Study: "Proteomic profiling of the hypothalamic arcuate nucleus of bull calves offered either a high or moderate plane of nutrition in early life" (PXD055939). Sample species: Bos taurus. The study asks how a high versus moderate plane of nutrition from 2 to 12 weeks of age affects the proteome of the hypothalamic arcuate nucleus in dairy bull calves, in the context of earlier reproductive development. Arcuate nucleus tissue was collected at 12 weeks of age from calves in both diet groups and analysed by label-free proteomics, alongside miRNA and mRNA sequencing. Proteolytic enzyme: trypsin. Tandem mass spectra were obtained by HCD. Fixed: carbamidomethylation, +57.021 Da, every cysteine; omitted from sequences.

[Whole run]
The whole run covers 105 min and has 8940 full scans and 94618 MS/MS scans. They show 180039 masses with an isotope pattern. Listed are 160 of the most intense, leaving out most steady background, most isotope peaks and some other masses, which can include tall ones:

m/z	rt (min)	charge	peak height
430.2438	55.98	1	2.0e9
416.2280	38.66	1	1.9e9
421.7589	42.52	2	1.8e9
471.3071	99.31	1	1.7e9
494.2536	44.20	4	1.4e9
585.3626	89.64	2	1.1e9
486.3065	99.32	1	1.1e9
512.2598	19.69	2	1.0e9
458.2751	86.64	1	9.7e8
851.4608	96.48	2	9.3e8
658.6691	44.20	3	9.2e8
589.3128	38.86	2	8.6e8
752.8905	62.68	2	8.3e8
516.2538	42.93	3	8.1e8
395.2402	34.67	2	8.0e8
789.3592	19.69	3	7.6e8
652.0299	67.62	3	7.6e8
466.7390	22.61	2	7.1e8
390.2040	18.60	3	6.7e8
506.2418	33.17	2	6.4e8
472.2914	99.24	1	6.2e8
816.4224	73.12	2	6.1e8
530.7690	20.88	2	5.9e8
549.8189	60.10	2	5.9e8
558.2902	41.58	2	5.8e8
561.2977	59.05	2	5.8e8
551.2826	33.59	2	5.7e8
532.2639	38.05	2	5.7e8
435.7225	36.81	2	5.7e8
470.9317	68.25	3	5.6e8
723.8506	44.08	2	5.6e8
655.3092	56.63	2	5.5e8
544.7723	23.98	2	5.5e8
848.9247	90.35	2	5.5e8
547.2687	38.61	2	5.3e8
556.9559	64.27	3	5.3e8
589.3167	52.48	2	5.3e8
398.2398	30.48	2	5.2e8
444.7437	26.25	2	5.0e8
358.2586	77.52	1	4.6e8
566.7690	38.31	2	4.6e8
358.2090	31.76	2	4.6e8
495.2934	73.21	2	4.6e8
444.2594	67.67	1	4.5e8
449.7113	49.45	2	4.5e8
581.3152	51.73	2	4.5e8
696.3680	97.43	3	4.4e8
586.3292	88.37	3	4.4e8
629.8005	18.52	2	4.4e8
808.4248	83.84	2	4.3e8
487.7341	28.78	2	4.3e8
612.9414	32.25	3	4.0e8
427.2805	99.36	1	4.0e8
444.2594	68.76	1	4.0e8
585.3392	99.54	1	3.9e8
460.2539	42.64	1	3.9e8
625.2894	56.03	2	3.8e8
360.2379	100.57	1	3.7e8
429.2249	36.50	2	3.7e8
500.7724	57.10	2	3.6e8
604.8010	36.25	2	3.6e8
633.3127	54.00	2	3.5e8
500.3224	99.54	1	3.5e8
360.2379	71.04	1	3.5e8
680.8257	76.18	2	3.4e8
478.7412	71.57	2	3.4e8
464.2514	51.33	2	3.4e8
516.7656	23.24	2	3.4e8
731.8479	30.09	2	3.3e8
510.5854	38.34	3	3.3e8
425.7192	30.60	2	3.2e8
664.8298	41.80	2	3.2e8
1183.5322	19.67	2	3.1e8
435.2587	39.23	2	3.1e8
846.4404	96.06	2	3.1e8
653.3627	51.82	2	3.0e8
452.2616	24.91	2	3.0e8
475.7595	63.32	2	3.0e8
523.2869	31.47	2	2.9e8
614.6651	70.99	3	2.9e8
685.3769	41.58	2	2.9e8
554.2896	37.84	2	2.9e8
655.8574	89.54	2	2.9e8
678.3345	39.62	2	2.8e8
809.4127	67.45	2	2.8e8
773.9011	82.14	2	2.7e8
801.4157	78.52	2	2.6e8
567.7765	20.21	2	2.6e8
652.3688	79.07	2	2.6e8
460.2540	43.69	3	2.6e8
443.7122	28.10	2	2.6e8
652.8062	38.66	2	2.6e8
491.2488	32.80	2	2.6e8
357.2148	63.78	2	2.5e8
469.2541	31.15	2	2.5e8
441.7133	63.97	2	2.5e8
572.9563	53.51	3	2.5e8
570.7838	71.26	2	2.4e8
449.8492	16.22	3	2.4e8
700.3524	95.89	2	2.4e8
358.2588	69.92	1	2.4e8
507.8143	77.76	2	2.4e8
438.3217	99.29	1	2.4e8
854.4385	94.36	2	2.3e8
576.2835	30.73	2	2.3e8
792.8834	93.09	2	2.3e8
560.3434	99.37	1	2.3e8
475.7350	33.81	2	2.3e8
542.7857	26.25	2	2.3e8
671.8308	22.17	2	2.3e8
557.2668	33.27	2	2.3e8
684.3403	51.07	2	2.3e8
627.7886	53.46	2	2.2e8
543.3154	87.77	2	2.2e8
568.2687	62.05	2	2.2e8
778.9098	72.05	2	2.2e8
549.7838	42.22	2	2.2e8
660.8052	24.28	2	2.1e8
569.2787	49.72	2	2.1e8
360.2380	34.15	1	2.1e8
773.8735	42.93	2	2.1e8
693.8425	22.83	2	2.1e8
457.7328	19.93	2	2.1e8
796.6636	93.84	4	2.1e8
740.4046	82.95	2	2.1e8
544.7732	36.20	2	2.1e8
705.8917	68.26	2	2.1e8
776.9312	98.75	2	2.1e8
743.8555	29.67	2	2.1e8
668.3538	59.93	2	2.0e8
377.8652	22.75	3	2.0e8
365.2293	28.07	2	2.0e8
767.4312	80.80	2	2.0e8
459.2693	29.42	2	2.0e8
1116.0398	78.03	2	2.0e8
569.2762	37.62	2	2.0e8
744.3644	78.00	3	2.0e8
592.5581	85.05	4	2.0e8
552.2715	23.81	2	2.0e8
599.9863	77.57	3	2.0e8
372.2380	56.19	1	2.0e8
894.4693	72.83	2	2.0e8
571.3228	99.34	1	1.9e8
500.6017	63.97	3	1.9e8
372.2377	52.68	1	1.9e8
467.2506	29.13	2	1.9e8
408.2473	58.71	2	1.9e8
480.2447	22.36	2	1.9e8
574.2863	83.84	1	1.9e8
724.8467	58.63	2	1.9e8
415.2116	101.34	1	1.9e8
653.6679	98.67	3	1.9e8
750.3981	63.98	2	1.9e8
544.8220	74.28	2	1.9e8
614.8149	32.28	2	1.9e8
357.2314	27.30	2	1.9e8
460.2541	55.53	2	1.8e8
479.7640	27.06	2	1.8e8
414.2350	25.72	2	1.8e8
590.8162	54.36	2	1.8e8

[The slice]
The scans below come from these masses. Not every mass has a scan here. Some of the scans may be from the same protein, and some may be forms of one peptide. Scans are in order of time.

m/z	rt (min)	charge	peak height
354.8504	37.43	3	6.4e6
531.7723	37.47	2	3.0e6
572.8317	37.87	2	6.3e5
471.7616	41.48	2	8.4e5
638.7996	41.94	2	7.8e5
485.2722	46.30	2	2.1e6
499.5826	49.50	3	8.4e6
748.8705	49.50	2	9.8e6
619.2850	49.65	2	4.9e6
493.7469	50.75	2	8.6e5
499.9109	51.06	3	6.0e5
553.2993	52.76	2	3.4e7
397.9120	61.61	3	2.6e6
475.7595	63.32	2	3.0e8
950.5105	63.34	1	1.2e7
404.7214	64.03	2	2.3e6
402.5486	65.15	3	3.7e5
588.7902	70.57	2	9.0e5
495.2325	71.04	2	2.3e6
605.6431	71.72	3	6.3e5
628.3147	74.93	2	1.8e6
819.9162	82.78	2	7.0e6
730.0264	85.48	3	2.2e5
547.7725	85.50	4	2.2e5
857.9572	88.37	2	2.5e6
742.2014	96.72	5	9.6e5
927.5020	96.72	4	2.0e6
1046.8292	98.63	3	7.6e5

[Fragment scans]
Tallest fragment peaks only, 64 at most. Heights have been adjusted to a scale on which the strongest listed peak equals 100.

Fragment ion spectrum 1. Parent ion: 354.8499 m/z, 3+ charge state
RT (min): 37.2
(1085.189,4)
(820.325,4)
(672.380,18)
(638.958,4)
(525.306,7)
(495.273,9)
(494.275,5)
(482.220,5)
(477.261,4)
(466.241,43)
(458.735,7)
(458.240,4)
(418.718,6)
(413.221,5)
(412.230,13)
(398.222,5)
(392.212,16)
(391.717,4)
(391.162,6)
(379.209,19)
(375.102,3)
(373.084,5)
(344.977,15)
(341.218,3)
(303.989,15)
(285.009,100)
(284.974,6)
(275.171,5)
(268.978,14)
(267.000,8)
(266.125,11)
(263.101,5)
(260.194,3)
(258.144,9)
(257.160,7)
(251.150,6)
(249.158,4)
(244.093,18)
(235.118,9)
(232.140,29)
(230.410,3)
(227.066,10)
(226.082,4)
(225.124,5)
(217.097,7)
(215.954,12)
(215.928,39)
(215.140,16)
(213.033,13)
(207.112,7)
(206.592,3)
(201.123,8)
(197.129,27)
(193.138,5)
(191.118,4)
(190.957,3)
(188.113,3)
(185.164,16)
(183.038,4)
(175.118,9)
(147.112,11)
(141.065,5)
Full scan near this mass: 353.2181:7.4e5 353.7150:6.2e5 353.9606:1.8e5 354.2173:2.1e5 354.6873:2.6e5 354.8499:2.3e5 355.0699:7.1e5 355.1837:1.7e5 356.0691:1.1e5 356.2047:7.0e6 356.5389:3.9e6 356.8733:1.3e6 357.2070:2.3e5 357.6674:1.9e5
Ranked matches:
1. FDQFLHQK (0.90)
Source protein: Receptor expression-enhancing protein 5 (REEP5, Q29RM3)
Peak labels:
mz,ion
147.112,y1
257.160,y2-H2O
258.144,y2-NH3
263.101,b2
275.171,y2
391.162,b3
392.212,y6-NH3^2
412.230,y3
458.240,y7^2
525.306,y4
672.380,y5

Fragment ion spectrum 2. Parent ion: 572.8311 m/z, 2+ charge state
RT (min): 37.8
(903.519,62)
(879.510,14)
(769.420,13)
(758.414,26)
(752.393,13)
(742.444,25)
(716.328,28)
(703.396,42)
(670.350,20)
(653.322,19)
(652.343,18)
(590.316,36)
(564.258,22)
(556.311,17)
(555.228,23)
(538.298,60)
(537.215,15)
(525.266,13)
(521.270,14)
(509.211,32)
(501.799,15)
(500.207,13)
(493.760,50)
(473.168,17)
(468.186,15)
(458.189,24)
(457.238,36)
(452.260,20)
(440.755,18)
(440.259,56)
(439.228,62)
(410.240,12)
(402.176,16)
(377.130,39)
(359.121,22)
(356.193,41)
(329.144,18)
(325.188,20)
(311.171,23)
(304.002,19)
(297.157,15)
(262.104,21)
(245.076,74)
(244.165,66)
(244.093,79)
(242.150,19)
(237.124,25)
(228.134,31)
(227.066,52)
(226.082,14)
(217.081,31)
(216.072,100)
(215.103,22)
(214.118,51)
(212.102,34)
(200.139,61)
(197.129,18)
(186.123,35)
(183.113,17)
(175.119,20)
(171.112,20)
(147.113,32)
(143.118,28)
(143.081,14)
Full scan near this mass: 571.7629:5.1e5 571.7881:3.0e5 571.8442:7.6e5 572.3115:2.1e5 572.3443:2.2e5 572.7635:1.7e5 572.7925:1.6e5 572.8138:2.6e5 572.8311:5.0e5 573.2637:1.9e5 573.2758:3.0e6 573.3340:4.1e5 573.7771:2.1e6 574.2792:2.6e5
Ranked matches:
1. AAVSLLGEEKK (0.90)
Source protein: Receptor expression-enhancing protein 5 (REEP5, Q29RM3)
Peak labels:
mz,ion
143.081,b2
147.113,y1
242.150,b3
311.171,b4-H2O
452.260,y8^2
501.799,y9^2
590.316,y5
703.396,y6
903.519,y8

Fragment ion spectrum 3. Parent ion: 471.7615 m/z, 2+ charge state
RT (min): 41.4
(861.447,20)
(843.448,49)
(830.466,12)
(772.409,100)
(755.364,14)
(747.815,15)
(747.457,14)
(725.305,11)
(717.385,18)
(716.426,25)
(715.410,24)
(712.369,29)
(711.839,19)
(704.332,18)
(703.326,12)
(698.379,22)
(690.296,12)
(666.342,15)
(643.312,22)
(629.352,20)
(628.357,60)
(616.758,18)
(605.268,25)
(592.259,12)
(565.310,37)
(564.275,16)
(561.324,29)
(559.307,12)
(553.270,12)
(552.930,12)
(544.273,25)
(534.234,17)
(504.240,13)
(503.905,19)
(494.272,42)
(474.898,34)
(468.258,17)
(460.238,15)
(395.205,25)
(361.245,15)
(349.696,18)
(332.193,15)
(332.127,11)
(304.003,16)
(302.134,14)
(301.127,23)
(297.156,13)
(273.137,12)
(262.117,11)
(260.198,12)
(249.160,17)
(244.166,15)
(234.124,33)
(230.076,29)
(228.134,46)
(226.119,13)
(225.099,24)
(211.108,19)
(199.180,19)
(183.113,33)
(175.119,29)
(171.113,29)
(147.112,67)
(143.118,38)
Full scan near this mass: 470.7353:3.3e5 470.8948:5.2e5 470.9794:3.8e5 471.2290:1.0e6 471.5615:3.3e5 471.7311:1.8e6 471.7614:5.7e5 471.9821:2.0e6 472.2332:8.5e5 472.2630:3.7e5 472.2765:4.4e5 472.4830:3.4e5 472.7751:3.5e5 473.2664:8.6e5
Ranked matches:
1. VAGSPAWVR (0.99)
Source protein: SLC3A2 protein (SLC3A2, Q08DL0)
Peak labels:
mz,ion
143.118,a2
171.113,b2
175.119,y1
228.134,b3
297.156,b4-H2O
628.357,y5
772.409,y7
843.448,y8
Likely co-fragmented peptide: LNFSHGTHEYHAETIK/4 at m/z 471.73, with y1 147.112, y2 260.198, y3 361.245, y5 561.324, y6 698.379, y7 861.447

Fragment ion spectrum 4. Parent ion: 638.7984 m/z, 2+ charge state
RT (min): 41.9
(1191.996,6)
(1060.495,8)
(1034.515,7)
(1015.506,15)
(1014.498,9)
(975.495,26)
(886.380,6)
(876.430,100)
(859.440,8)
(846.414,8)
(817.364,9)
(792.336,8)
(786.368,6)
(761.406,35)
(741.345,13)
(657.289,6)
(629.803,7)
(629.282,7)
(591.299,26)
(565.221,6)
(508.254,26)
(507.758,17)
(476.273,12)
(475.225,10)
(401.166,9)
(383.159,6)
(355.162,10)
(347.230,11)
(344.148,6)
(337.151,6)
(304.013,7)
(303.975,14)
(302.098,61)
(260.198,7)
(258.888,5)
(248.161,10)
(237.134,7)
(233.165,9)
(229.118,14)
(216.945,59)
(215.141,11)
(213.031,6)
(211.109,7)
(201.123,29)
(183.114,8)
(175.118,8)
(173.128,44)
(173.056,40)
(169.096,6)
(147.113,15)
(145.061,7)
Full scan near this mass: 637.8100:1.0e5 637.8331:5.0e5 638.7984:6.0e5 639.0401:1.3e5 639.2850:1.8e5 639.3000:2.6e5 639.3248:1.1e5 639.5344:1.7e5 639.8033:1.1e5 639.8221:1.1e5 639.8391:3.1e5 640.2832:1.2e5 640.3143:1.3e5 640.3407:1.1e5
Ranked matches:
1. GDEVDGIDEVTK (0.99)
Source protein: Poly [ADP-ribose] polymerase 1 (PARP1, P18493)
Peak labels:
mz,ion
145.061,a2
147.113,y1
173.056,b2
173.128,VT-CO internal
183.114,VT-H2O internal
201.123,VT internal
211.109,EV-H2O internal
229.118,EV internal
248.161,y2
302.098,b3
344.148,DEV internal
347.230,y3
383.159,b4-H2O
401.166,b4
476.273,y4
591.299,y5
761.406,y7
876.430,y8
975.495,y9

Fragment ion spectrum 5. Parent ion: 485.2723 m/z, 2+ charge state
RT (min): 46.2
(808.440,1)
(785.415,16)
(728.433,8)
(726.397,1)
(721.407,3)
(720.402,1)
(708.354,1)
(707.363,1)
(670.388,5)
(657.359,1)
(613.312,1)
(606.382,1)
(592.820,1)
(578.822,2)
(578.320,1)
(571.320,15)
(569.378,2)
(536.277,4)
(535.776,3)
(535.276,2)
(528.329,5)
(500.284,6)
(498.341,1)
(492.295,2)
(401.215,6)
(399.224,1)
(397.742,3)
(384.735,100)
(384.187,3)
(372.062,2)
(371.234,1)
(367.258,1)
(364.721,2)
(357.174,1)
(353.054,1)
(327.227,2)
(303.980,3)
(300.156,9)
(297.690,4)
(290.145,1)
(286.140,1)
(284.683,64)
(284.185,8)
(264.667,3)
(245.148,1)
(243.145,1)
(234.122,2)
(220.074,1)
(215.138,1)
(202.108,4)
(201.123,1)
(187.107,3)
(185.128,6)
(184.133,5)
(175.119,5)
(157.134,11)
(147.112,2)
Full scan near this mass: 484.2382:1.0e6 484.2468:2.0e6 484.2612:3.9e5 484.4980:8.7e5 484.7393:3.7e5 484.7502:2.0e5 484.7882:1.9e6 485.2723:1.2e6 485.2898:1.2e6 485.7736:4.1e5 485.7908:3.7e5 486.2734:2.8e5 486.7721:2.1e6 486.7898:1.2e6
Ranked matches:
1. ALDVAVPER (0.99)
Source protein: Fibronectin type III and SPRY domain containing 1 like (FSD1L, A0AAA9SRD6)
Peak labels:
mz,ion
157.134,a2
175.119,y1
185.128,b2
286.140,DVA internal
300.156,b3
384.187,y3-NH3
399.224,b4
401.215,y3
500.284,y4
571.320,y5
670.388,y6
785.415,y7

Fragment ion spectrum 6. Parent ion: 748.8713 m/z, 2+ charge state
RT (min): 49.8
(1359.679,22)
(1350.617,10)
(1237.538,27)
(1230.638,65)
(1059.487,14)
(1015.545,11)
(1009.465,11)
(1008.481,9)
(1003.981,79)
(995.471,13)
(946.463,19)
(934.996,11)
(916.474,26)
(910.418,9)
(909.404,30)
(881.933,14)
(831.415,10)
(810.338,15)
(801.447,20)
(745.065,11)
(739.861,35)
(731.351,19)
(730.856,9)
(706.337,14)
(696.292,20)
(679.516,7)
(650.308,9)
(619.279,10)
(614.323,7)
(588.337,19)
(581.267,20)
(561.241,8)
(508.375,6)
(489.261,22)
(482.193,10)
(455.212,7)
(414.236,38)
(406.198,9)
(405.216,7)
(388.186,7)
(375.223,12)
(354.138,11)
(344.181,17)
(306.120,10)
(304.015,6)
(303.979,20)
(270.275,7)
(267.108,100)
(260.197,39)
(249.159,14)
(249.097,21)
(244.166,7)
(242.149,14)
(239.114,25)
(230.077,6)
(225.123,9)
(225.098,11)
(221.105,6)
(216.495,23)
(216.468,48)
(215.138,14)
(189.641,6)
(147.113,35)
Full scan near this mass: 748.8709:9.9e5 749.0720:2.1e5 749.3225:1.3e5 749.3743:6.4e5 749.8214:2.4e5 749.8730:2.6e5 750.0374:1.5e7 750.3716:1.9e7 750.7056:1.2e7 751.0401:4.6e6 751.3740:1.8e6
Ranked matches:
1. HESQVDNVVNDLK (0.99)
Source protein: Receptor expression-enhancing protein 5 (REEP5, Q29RM3)
Peak labels:
mz,ion
147.113,y1
230.077,DN internal
239.114,a2
249.097,b2-H2O
260.197,y2
267.108,b2
354.138,b3
375.223,y3
455.212,b8^2
482.193,b4
489.261,y4
581.267,b5
588.337,y5
619.279,b11^2
696.292,b6
739.861,precursor-H2O^2
801.447,y7
810.338,b7
909.404,b8
916.474,y8
1008.481,b9
1015.545,y9
1230.638,y11
1237.538,b11
1350.617,b12
1359.679,y12

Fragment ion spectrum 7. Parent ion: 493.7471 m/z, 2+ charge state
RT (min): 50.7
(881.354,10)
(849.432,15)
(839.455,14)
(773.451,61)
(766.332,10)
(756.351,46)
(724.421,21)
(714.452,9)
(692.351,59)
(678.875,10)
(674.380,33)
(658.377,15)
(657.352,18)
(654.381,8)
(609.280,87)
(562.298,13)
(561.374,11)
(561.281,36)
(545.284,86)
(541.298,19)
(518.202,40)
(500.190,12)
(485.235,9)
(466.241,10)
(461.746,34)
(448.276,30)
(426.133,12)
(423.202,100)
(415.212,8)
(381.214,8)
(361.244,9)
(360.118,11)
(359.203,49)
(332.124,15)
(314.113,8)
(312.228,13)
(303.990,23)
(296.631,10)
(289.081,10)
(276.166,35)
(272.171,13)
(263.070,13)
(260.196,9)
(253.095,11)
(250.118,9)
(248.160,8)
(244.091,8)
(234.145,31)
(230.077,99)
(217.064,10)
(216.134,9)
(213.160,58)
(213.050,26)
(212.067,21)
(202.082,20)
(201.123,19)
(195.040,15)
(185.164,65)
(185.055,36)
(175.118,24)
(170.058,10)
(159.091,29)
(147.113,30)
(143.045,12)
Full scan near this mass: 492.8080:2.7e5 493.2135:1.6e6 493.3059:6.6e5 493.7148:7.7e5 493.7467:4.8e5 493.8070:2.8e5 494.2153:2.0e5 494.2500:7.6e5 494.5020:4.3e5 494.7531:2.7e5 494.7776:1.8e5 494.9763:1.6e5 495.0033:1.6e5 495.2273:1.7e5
Ranked matches:
1. M[+15.9949]DYLSTLK (0.90)
Source protein: SLC3A2 protein (SLC3A2, Q08DL0)
Peak labels:
mz,ion
147.113,y1
260.196,y2
263.070,b2
361.244,y3
426.133,b3
448.276,y4
461.746,precursor-CH4SO^2
485.235,precursor-NH3^2
724.421,y6
839.455,y7

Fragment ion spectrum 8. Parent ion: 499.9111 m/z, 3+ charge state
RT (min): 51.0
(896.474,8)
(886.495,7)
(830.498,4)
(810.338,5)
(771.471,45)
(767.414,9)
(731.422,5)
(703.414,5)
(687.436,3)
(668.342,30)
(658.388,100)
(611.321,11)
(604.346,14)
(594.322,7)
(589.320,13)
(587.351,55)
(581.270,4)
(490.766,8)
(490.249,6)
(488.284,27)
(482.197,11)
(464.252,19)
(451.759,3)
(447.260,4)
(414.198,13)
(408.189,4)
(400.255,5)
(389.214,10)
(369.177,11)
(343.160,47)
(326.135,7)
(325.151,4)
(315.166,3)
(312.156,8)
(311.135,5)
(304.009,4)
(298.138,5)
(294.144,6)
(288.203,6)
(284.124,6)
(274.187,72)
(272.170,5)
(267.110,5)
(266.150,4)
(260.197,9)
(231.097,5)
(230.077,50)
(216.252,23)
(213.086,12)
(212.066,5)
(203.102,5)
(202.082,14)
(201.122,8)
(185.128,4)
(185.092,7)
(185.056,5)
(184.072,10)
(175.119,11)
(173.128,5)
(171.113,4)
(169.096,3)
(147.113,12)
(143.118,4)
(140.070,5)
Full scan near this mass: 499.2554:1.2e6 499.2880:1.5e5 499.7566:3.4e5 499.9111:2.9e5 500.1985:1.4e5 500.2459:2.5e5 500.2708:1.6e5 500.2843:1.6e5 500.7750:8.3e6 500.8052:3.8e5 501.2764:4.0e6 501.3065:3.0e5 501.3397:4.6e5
Against scan 6, the neutral mass is about 0.98 Da heavier. Recurring here: scan 6's b2, b4, b5, b7, y1 and y2. Shifted by that mass: scan 6's y4 to 490.249, y5 to 589.320.
Ranked matches:
1. HESQVDNVVN[+0.9840]DLK (0.75)
Source protein: Receptor expression-enhancing protein 5 (REEP5, Q29RM3), if the peptide is right
Peak labels:
mz,ion
147.113,y1
260.197,y2
267.110,b2
482.197,b4
490.249,y4
581.270,b5
589.320,y5
810.338,b7

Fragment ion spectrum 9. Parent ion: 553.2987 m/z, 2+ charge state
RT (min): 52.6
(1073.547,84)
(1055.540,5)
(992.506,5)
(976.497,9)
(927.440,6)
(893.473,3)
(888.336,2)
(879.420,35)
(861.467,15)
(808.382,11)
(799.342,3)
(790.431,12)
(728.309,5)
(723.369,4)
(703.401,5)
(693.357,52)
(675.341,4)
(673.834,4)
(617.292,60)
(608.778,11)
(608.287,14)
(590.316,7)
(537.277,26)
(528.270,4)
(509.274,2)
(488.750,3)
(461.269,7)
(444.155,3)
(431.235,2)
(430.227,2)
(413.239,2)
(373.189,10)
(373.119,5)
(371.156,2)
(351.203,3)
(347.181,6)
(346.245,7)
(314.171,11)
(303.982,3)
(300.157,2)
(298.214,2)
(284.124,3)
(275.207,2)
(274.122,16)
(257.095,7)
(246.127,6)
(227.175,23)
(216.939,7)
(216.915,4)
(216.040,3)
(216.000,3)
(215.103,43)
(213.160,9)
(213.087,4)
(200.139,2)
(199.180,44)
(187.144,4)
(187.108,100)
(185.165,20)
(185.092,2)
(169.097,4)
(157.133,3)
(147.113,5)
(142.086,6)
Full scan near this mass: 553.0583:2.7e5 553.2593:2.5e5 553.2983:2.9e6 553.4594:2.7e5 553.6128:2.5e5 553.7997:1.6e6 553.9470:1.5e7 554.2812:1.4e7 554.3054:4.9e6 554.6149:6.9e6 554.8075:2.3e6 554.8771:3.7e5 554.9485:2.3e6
Ranked matches:
1. LLADPSGTFGK (0.99)
Source protein: Peroxiredoxin-5, mitochondrial (PRDX5, Q9BGI1)
Peak labels:
mz,ion
147.113,y1
187.108,y2-NH3
199.180,a2
227.175,b2
284.124,ADP internal
298.214,b3
300.157,LAD internal
347.181,y7^2
351.203,y3
371.156,ADPS internal
413.239,b4
509.274,y5
675.341,y7-H2O
693.357,y7
808.382,y8
879.420,y9
992.506,y10

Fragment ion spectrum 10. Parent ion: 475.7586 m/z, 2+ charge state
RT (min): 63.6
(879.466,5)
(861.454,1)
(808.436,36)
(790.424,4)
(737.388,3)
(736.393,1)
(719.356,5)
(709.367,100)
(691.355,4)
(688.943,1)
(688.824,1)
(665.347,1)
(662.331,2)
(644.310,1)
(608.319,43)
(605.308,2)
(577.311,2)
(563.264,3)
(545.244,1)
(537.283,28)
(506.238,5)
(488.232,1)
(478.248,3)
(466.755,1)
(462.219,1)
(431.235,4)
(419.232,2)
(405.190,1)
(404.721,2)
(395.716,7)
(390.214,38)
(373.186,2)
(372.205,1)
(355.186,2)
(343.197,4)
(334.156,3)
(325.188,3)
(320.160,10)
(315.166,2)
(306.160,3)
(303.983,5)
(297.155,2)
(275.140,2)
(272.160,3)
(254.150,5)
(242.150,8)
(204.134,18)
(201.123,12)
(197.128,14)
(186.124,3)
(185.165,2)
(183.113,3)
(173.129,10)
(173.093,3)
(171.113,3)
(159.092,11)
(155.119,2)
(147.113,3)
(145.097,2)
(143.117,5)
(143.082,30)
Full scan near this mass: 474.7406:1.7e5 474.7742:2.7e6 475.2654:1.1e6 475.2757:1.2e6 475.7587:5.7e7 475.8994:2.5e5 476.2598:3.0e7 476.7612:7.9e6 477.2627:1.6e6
Ranked matches:
1. AAVTAFWGK (0.99)
Source protein: Hemoglobin subunit beta (HBB, P02070) (or a close relative)
Peak labels:
mz,ion
143.082,b2
143.117,AV-CO internal
145.097,TA-CO internal
147.113,y1
159.092,W immonium
171.113,AV internal
173.093,TA internal
173.129,VT-CO internal
183.113,VT-H2O internal
186.124,y2-H2O
201.123,VT internal
204.134,y2
242.150,b3
254.150,AVT-H2O internal
272.160,AVT internal
306.160,FW-CO internal
320.160,TAF internal
325.188,b4-H2O
334.156,FW internal
343.197,b4
355.186,y6^2
372.205,y3-H2O
373.186,y3-NH3
390.214,y3
395.716,y7-H2O^2
404.721,y7^2
405.190,AFW internal
419.232,VTAF internal
431.235,y8-H2O^2
466.755,precursor-H2O^2
506.238,TAFW internal
537.283,y4
608.319,y5
691.355,y6-H2O
709.367,y6
790.424,y7-H2O
808.436,y7
861.454,y8-H2O
879.466,y8

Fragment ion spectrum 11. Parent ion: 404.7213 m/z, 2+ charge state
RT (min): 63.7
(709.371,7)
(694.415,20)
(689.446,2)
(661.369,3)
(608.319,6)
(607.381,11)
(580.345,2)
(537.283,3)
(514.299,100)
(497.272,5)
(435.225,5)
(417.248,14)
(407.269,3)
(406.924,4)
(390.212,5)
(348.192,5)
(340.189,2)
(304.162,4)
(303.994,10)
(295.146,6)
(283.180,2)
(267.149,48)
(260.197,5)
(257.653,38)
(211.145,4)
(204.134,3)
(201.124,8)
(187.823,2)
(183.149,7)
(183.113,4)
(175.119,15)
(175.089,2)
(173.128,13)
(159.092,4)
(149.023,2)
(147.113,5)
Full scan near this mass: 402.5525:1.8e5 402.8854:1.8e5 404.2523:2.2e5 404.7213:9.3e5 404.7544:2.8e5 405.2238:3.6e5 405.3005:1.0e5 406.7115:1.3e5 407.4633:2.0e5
Compared with scan 10, this peptide measures about 142.07 Da lighter. Shared peaks include that scan's y1, y2, y3, y4, y5 and y6. Moved by the same mass: that scan's b4 to 201.124 (b2 here).
Ranked matches:
1. VTAFWGK (0.95)
Source protein: Hemoglobin subunit beta (HBB, P02070) (or a close relative)
Peak labels:
mz,ion
147.113,y1
159.092,W immonium
173.128,a2
183.113,b2-H2O
201.124,b2
204.134,y2
390.212,y3
537.283,y4
608.319,y5
709.371,y6

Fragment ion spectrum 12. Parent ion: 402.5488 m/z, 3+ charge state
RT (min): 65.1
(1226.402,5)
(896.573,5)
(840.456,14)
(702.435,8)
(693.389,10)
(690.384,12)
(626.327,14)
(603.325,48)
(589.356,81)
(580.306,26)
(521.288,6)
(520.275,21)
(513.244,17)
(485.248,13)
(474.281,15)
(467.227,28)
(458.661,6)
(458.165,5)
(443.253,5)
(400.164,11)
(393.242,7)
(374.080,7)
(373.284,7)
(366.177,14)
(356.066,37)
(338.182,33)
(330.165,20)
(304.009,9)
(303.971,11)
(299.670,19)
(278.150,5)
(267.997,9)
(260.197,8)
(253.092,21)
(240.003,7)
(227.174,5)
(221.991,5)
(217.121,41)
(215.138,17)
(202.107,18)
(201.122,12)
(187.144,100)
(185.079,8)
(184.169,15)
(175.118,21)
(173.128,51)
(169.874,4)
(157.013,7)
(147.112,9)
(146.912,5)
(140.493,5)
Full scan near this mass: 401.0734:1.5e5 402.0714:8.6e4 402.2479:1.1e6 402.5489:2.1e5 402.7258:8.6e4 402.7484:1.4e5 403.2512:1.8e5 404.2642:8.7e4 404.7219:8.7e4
Ranked matches:
1. IDHFILEYR (0.99)
Source protein: Fibronectin type III and SPRY domain containing 1 like (FSD1L, A0AAA9SRD6)
Peak labels:
mz,ion
175.118,y1
201.122,a2
338.182,y2
366.177,b3
467.227,y3
485.248,a4
513.244,b4
580.306,y4
626.327,b5
693.389,y5
840.456,y6

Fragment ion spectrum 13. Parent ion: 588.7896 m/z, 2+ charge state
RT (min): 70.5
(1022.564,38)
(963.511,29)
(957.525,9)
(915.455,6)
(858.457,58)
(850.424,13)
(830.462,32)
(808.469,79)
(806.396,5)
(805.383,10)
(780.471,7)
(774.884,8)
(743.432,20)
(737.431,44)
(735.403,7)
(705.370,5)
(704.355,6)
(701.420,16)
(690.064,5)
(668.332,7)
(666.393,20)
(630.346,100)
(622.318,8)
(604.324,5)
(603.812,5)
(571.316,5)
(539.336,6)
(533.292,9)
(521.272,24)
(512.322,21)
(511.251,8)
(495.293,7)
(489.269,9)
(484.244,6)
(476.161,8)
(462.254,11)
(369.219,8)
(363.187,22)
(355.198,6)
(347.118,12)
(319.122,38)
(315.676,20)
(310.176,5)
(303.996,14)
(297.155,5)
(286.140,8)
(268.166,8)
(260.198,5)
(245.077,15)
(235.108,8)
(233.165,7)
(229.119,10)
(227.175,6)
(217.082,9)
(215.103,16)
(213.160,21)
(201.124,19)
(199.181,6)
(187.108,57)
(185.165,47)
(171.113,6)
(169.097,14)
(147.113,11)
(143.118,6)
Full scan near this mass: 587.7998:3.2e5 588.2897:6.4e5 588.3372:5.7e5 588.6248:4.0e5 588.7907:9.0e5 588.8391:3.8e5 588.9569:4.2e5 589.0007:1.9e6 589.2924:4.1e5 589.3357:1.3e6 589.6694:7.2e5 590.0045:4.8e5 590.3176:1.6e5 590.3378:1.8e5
Ranked matches:
1. CWEIVDNIK (0.90)
Source protein: Fibronectin type III and SPRY domain containing 1 like (FSD1L, A0AAA9SRD6)
Peak labels:
mz,ion
147.113,y1
260.198,y2
319.122,a2
347.118,b2
476.161,b3
489.269,y4
571.316,y5-NH3
701.420,y6
830.462,y7
Likely co-fragmented peptide: KGVNLPGAAVDLPAVSEK/3 at m/z 589.00, with y3 363.187, y4 462.254, b5 512.322, y5 533.292, y6 630.346, b7 666.393, b8 737.431, y7 743.432, b9 808.469, y8 858.457, y9 957.525, b11 1022.564

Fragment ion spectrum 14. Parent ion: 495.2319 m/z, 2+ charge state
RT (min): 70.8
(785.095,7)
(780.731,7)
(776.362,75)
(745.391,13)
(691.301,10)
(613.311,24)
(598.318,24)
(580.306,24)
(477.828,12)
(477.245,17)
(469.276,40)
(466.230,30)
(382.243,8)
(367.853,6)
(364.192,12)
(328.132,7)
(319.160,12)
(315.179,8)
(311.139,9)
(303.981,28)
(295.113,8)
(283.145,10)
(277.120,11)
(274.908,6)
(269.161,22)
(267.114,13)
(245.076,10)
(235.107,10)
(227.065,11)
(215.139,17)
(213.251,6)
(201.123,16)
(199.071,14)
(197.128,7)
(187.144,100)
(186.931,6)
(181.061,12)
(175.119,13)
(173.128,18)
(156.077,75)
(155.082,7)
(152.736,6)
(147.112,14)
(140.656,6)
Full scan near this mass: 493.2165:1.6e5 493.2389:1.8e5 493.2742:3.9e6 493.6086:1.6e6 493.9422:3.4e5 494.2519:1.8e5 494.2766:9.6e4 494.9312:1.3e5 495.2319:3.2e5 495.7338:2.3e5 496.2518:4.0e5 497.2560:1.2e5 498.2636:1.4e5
Ranked matches:
1. EDFESLLH (0.99)
Source protein: SLC3A2 protein (SLC3A2, Q08DL0)
Peak labels:
mz,ion
156.077,y1
227.065,b2-H2O
245.076,b2
269.161,y2
364.192,y6-H2O^2
382.243,y3
469.276,y4
580.306,y5-H2O
598.318,y5
745.391,y6

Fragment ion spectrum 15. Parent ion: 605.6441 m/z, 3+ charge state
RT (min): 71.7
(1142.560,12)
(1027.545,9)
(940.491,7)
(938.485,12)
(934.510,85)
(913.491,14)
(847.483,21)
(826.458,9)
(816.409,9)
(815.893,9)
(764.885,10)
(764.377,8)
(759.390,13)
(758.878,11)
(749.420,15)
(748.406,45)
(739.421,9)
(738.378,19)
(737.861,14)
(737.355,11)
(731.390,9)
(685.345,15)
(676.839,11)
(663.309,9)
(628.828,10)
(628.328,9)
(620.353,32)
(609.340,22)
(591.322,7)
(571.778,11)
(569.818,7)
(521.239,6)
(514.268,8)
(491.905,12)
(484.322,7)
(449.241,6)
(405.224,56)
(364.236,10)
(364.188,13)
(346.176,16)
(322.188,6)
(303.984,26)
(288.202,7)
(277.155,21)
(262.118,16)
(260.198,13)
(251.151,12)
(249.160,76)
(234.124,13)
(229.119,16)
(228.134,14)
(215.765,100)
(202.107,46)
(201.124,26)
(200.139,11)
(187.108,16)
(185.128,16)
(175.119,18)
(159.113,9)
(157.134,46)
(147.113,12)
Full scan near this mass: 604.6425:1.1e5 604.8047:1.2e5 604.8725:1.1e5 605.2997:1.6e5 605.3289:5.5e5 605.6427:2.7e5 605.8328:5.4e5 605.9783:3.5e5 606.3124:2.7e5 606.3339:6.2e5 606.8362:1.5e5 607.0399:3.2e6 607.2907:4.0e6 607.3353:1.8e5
Ranked matches:
1. ALNFNLDNSSSHLNLR (0.99)
Source protein: Fibronectin type III and SPRY domain containing 1 like (FSD1L, A0AAA9SRD6)
Peak labels:
mz,ion
157.134,a2
175.119,y1
185.128,b2
288.202,y2
405.224,y7-NH3^2
514.268,y9^2
571.778,y10^2
628.328,y11^2
628.828,y11^2 13C
676.839,y12-NH3^2
685.345,y12^2
739.421,y6
758.878,y13^2
764.377,b14^2
764.885,b14^2 13C
815.893,y14^2
826.458,y7
913.491,y8
1027.545,y9
1142.560,y10
Likely co-fragmented peptide: YLSVQGQLFR/2 at m/z 605.83, with b2 277.155, y2 322.188, b3 364.188, y5 620.353, y6 748.406, y7 847.483, y8 934.510

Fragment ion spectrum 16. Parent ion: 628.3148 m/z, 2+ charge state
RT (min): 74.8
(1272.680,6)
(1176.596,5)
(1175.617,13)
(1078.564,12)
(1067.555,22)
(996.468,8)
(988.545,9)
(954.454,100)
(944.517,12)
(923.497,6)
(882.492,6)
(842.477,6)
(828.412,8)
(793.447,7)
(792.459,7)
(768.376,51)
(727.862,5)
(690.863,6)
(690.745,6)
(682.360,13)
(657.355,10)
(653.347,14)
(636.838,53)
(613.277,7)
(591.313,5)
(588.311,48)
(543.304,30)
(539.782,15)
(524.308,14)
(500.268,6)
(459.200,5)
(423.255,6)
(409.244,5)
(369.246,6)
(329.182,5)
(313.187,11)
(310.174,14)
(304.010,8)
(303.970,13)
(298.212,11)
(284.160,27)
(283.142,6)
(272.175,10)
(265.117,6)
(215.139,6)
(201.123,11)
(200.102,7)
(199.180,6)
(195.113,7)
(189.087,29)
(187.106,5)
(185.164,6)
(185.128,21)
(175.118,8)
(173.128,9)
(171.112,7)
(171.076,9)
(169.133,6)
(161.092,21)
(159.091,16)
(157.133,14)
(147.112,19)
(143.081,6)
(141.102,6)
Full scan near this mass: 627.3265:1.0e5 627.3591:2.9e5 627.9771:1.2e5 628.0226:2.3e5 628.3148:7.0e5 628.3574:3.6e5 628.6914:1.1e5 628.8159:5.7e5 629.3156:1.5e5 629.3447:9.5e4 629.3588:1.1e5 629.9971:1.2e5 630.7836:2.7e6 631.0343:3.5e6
Ranked matches:
1. TSIWDETLYK (0.99)
Source protein: Ras-related GTP-binding protein A (RRAGA, Q3SX43)
Peak labels:
mz,ion
147.112,y1
159.091,W immonium
161.092,a2
171.076,b2-H2O
189.087,b2
284.160,b3-H2O
310.174,y2
423.255,y3
524.308,y4
653.347,y5
768.376,y6
954.454,y7
Likely co-fragmented peptide: ALIAQLPPPAIDHEQLR/3 at m/z 628.02, with y1 175.118, b2 185.128, b3 298.212, b4 369.246, y5 682.360, y9 1078.564, y10 1175.617

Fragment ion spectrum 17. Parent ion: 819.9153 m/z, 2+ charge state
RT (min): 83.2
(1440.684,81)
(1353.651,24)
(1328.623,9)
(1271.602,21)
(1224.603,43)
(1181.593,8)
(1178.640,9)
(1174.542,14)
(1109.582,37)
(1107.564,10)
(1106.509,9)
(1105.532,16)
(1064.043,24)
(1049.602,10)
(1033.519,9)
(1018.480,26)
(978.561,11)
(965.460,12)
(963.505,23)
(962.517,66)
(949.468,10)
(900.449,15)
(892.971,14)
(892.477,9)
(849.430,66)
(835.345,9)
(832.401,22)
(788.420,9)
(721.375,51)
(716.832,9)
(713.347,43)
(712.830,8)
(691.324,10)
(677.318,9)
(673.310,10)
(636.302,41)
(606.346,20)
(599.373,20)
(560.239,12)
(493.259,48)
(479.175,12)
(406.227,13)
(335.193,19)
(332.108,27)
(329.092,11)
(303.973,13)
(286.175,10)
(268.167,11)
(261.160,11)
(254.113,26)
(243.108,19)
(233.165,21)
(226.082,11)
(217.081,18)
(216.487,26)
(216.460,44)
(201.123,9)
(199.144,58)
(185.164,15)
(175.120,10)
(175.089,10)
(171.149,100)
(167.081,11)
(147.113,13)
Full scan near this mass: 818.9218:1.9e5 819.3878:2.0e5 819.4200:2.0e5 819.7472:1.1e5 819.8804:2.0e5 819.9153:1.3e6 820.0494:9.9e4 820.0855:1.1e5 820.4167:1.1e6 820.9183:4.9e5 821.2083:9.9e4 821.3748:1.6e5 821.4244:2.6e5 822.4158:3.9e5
Ranked matches:
1. VVSEDFLQDISASTK (0.99)
Source protein: Poly [ADP-ribose] polymerase 1 (PARP1, P18493)
Peak labels:
mz,ion
147.113,y1
171.149,a2
199.144,b2
201.123,IS internal
217.081,SE internal
233.165,FL-CO internal
261.160,FL internal
268.167,b3-H2O
286.175,b3
332.108,SED internal
335.193,y3
406.227,y4
479.175,SEDF internal
493.259,y5
606.346,y6
677.318,b6
721.375,y7
832.401,y8-NH3
849.430,y8
900.449,b8-H2O
962.517,y9
1109.582,y10
1224.603,y11
1353.651,y12
1440.684,y13

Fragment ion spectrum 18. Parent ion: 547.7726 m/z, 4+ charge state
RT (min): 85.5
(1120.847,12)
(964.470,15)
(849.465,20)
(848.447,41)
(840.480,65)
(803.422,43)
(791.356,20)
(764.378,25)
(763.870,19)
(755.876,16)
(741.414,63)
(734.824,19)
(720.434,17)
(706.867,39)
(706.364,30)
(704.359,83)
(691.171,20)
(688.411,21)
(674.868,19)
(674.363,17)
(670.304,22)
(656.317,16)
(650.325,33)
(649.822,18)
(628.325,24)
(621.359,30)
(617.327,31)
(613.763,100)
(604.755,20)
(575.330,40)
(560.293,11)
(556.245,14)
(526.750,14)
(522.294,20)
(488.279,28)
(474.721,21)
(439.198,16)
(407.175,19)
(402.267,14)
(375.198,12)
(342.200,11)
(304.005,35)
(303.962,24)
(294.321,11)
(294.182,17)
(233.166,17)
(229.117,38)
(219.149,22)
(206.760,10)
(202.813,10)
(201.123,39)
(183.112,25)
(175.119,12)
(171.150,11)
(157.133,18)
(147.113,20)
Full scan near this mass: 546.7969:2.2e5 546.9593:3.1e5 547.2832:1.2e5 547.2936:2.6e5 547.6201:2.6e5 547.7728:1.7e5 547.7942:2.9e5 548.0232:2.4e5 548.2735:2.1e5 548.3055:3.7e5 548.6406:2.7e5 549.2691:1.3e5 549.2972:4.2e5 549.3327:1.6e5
Ranked matches:
1. NTHATTHNAYDLEVVDIFK (0.99)
Source protein: Poly [ADP-ribose] polymerase 1 (PARP1, P18493)
Peak labels:
mz,ion
147.113,y1
294.182,y2
342.200,LEV internal
439.198,b8^2
474.721,b9^2
522.294,y4
556.245,b10^2
604.755,b11-H2O^2
613.763,b11^2
621.359,y5
670.304,b12^2
704.359,y12-H2O^2
720.434,y6
734.824,b13^2
849.465,y7

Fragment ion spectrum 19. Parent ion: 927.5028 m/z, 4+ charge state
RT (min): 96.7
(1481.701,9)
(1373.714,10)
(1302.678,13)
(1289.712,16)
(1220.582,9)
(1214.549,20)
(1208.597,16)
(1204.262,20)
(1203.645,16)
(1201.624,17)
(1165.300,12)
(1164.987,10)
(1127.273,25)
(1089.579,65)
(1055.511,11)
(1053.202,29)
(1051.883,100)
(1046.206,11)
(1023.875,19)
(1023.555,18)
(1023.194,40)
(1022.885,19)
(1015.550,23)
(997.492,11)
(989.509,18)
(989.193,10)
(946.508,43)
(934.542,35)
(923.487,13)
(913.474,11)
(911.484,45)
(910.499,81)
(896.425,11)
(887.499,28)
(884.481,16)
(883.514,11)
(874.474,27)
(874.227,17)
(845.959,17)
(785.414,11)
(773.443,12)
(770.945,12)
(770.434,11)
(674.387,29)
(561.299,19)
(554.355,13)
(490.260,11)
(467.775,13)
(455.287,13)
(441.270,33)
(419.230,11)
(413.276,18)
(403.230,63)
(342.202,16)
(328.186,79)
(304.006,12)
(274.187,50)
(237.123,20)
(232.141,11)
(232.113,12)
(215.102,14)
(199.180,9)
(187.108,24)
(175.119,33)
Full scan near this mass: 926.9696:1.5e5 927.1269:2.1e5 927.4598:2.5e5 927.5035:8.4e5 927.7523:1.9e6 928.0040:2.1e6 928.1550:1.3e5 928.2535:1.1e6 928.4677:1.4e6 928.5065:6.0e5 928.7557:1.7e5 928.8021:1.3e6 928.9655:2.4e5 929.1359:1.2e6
Ranked matches:
1. VDLLLSTQPGREEGTSLELEHLNLQPHEGLLLR (0.90)
Source protein: SLC3A2 protein (SLC3A2, Q08DL0)
Peak labels:
mz,ion
175.119,y1
187.108,a2
215.102,b2
328.186,b3
342.202,y6-NH3^2
413.276,a4
441.270,b4
455.287,DLLL internal
467.775,y8^2
554.355,b5
770.434,y13^2
934.542,y8
946.508,y25^3
989.193,y26^3
1022.885,y27^3
1046.206,b28^3
1051.883,y28^3
1089.579,y29^3
1127.273,y30^3
1164.987,y31^3
1289.712,y11
Likely co-fragmented peptide: TYPEWHVATEPVATWQNVLAAGSQK/3 at m/z 928.47, with y5 490.260, y6 561.299, y7 674.387, y9 887.499, y10 1015.550, b10 1214.549, y12 1302.678, y13 1373.714, b13 1481.701

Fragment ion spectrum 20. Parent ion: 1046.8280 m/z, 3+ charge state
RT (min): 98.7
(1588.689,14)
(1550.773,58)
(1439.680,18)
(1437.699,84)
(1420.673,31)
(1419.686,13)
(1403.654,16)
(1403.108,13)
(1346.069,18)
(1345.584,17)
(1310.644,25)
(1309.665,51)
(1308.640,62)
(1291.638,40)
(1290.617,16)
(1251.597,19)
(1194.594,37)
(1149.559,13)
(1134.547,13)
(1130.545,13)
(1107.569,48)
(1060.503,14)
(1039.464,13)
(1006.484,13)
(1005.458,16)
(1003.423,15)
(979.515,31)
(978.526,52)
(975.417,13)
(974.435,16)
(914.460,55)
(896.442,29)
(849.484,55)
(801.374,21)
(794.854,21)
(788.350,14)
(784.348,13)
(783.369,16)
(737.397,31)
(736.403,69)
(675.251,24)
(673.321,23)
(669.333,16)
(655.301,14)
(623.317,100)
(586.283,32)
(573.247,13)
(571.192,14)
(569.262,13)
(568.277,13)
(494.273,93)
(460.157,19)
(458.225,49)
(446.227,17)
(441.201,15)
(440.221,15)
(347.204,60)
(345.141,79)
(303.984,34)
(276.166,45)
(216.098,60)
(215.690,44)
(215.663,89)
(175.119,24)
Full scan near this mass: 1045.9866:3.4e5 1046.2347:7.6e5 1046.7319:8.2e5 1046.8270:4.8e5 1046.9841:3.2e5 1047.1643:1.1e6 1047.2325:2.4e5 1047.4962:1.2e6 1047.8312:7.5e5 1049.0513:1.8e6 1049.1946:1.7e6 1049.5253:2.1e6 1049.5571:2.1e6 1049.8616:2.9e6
Ranked matches:
1. SQELQSQLSQCNNALENSEELLEFATR (0.99)
Source protein: Fibronectin type III and SPRY domain containing 1 like (FSD1L, A0AAA9SRD6)
Peak labels:
mz,ion
175.119,y1
216.098,b2
276.166,y2
345.141,b3
347.204,y3
441.201,b4-NH3
458.225,b4
494.273,y4
568.277,b5-H2O
569.262,b5-NH3
586.283,b5
623.317,y5
655.301,b6-H2O
673.321,b6
736.403,y6
783.369,b7-H2O
784.348,b7-NH3
801.374,b7
849.484,y7
896.442,b8-H2O
914.460,b8
978.526,y8
1005.458,y17^2
1107.569,y9
1194.594,y10
1308.640,y11
1419.686,y12-H2O
1420.673,y12-NH3
1437.699,y12
1550.773,y13

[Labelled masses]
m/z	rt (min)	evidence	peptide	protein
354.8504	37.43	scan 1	FDQFLHQK	REEP5
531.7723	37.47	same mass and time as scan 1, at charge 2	FDQFLHQK	REEP5
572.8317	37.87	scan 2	AAVSLLGEEKK	REEP5
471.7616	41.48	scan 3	VAGSPAWVR	SLC3A2
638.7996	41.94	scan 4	GDEVDGIDEVTK	PARP1
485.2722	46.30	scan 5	ALDVAVPER	FSD1L
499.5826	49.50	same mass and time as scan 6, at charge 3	HESQVDNVVNDLK	REEP5
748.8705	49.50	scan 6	HESQVDNVVNDLK	REEP5
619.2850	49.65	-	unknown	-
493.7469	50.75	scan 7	M[+15.9949]DYLSTLK	SLC3A2
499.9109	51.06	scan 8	HESQVDNVVN[+0.9840]DLK (uncertain)	REEP5, if the peptide is right
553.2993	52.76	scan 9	LLADPSGTFGK	PRDX5
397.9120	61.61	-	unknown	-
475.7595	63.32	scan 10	AAVTAFWGK	HBB (or a close relative)
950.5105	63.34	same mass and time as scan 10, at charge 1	AAVTAFWGK	HBB (or a close relative)
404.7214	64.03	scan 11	VTAFWGK	HBB (or a close relative)
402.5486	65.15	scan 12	IDHFILEYR	FSD1L
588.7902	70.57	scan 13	CWEIVDNIK	FSD1L
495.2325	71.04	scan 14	EDFESLLH	SLC3A2
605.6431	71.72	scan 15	ALNFNLDNSSSHLNLR	FSD1L
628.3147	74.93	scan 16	TSIWDETLYK	RRAGA
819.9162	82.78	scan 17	VVSEDFLQDISASTK	PARP1
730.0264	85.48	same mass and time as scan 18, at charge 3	NTHATTHNAYDLEVVDIFK	PARP1
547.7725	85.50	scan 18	NTHATTHNAYDLEVVDIFK	PARP1
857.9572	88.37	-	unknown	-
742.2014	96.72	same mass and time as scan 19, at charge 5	VDLLLSTQPGREEGTSLELEHLNLQPHEGLLLR	SLC3A2
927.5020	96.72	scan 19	VDLLLSTQPGREEGTSLELEHLNLQPHEGLLLR	SLC3A2
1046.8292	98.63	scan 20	SQELQSQLSQCNNALENSEELLEFATR	FSD1L

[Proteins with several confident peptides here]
- Scans 1, 2 and 6: 3 peptides of Receptor expression-enhancing protein 5 (REEP5, Q29RM3). These scans cover residues 9-16, 148-160 and 177-187 of its 189 residues. Scan 8 may belong here too.
- Scans 3, 7, 14 and 19: 4 peptides of SLC3A2 protein (SLC3A2, Q08DL0). These scans cover residues 113-121, 189-196, 229-236 and 535-567 of its 572 residues.
- Scans 4, 17 and 18: 3 peptides of Poly [ADP-ribose] polymerase 1 (PARP1, P18493). These scans cover residues 213-224, 455-469 and 822-840 of its 1016 residues.
- Scans 5, 12, 13, 15 and 20: 5 peptides of Fibronectin type III and SPRY domain containing 1 like (FSD1L, A0AAA9SRD6). These scans cover residues 77-103, 195-203, 218-226, 267-282 and 410-418 of its 509 residues.
- Scans 10 and 11: 2 peptides of Hemoglobin subunit beta (HBB, P02070). These scans cover residues 8-16 of its 145 residues.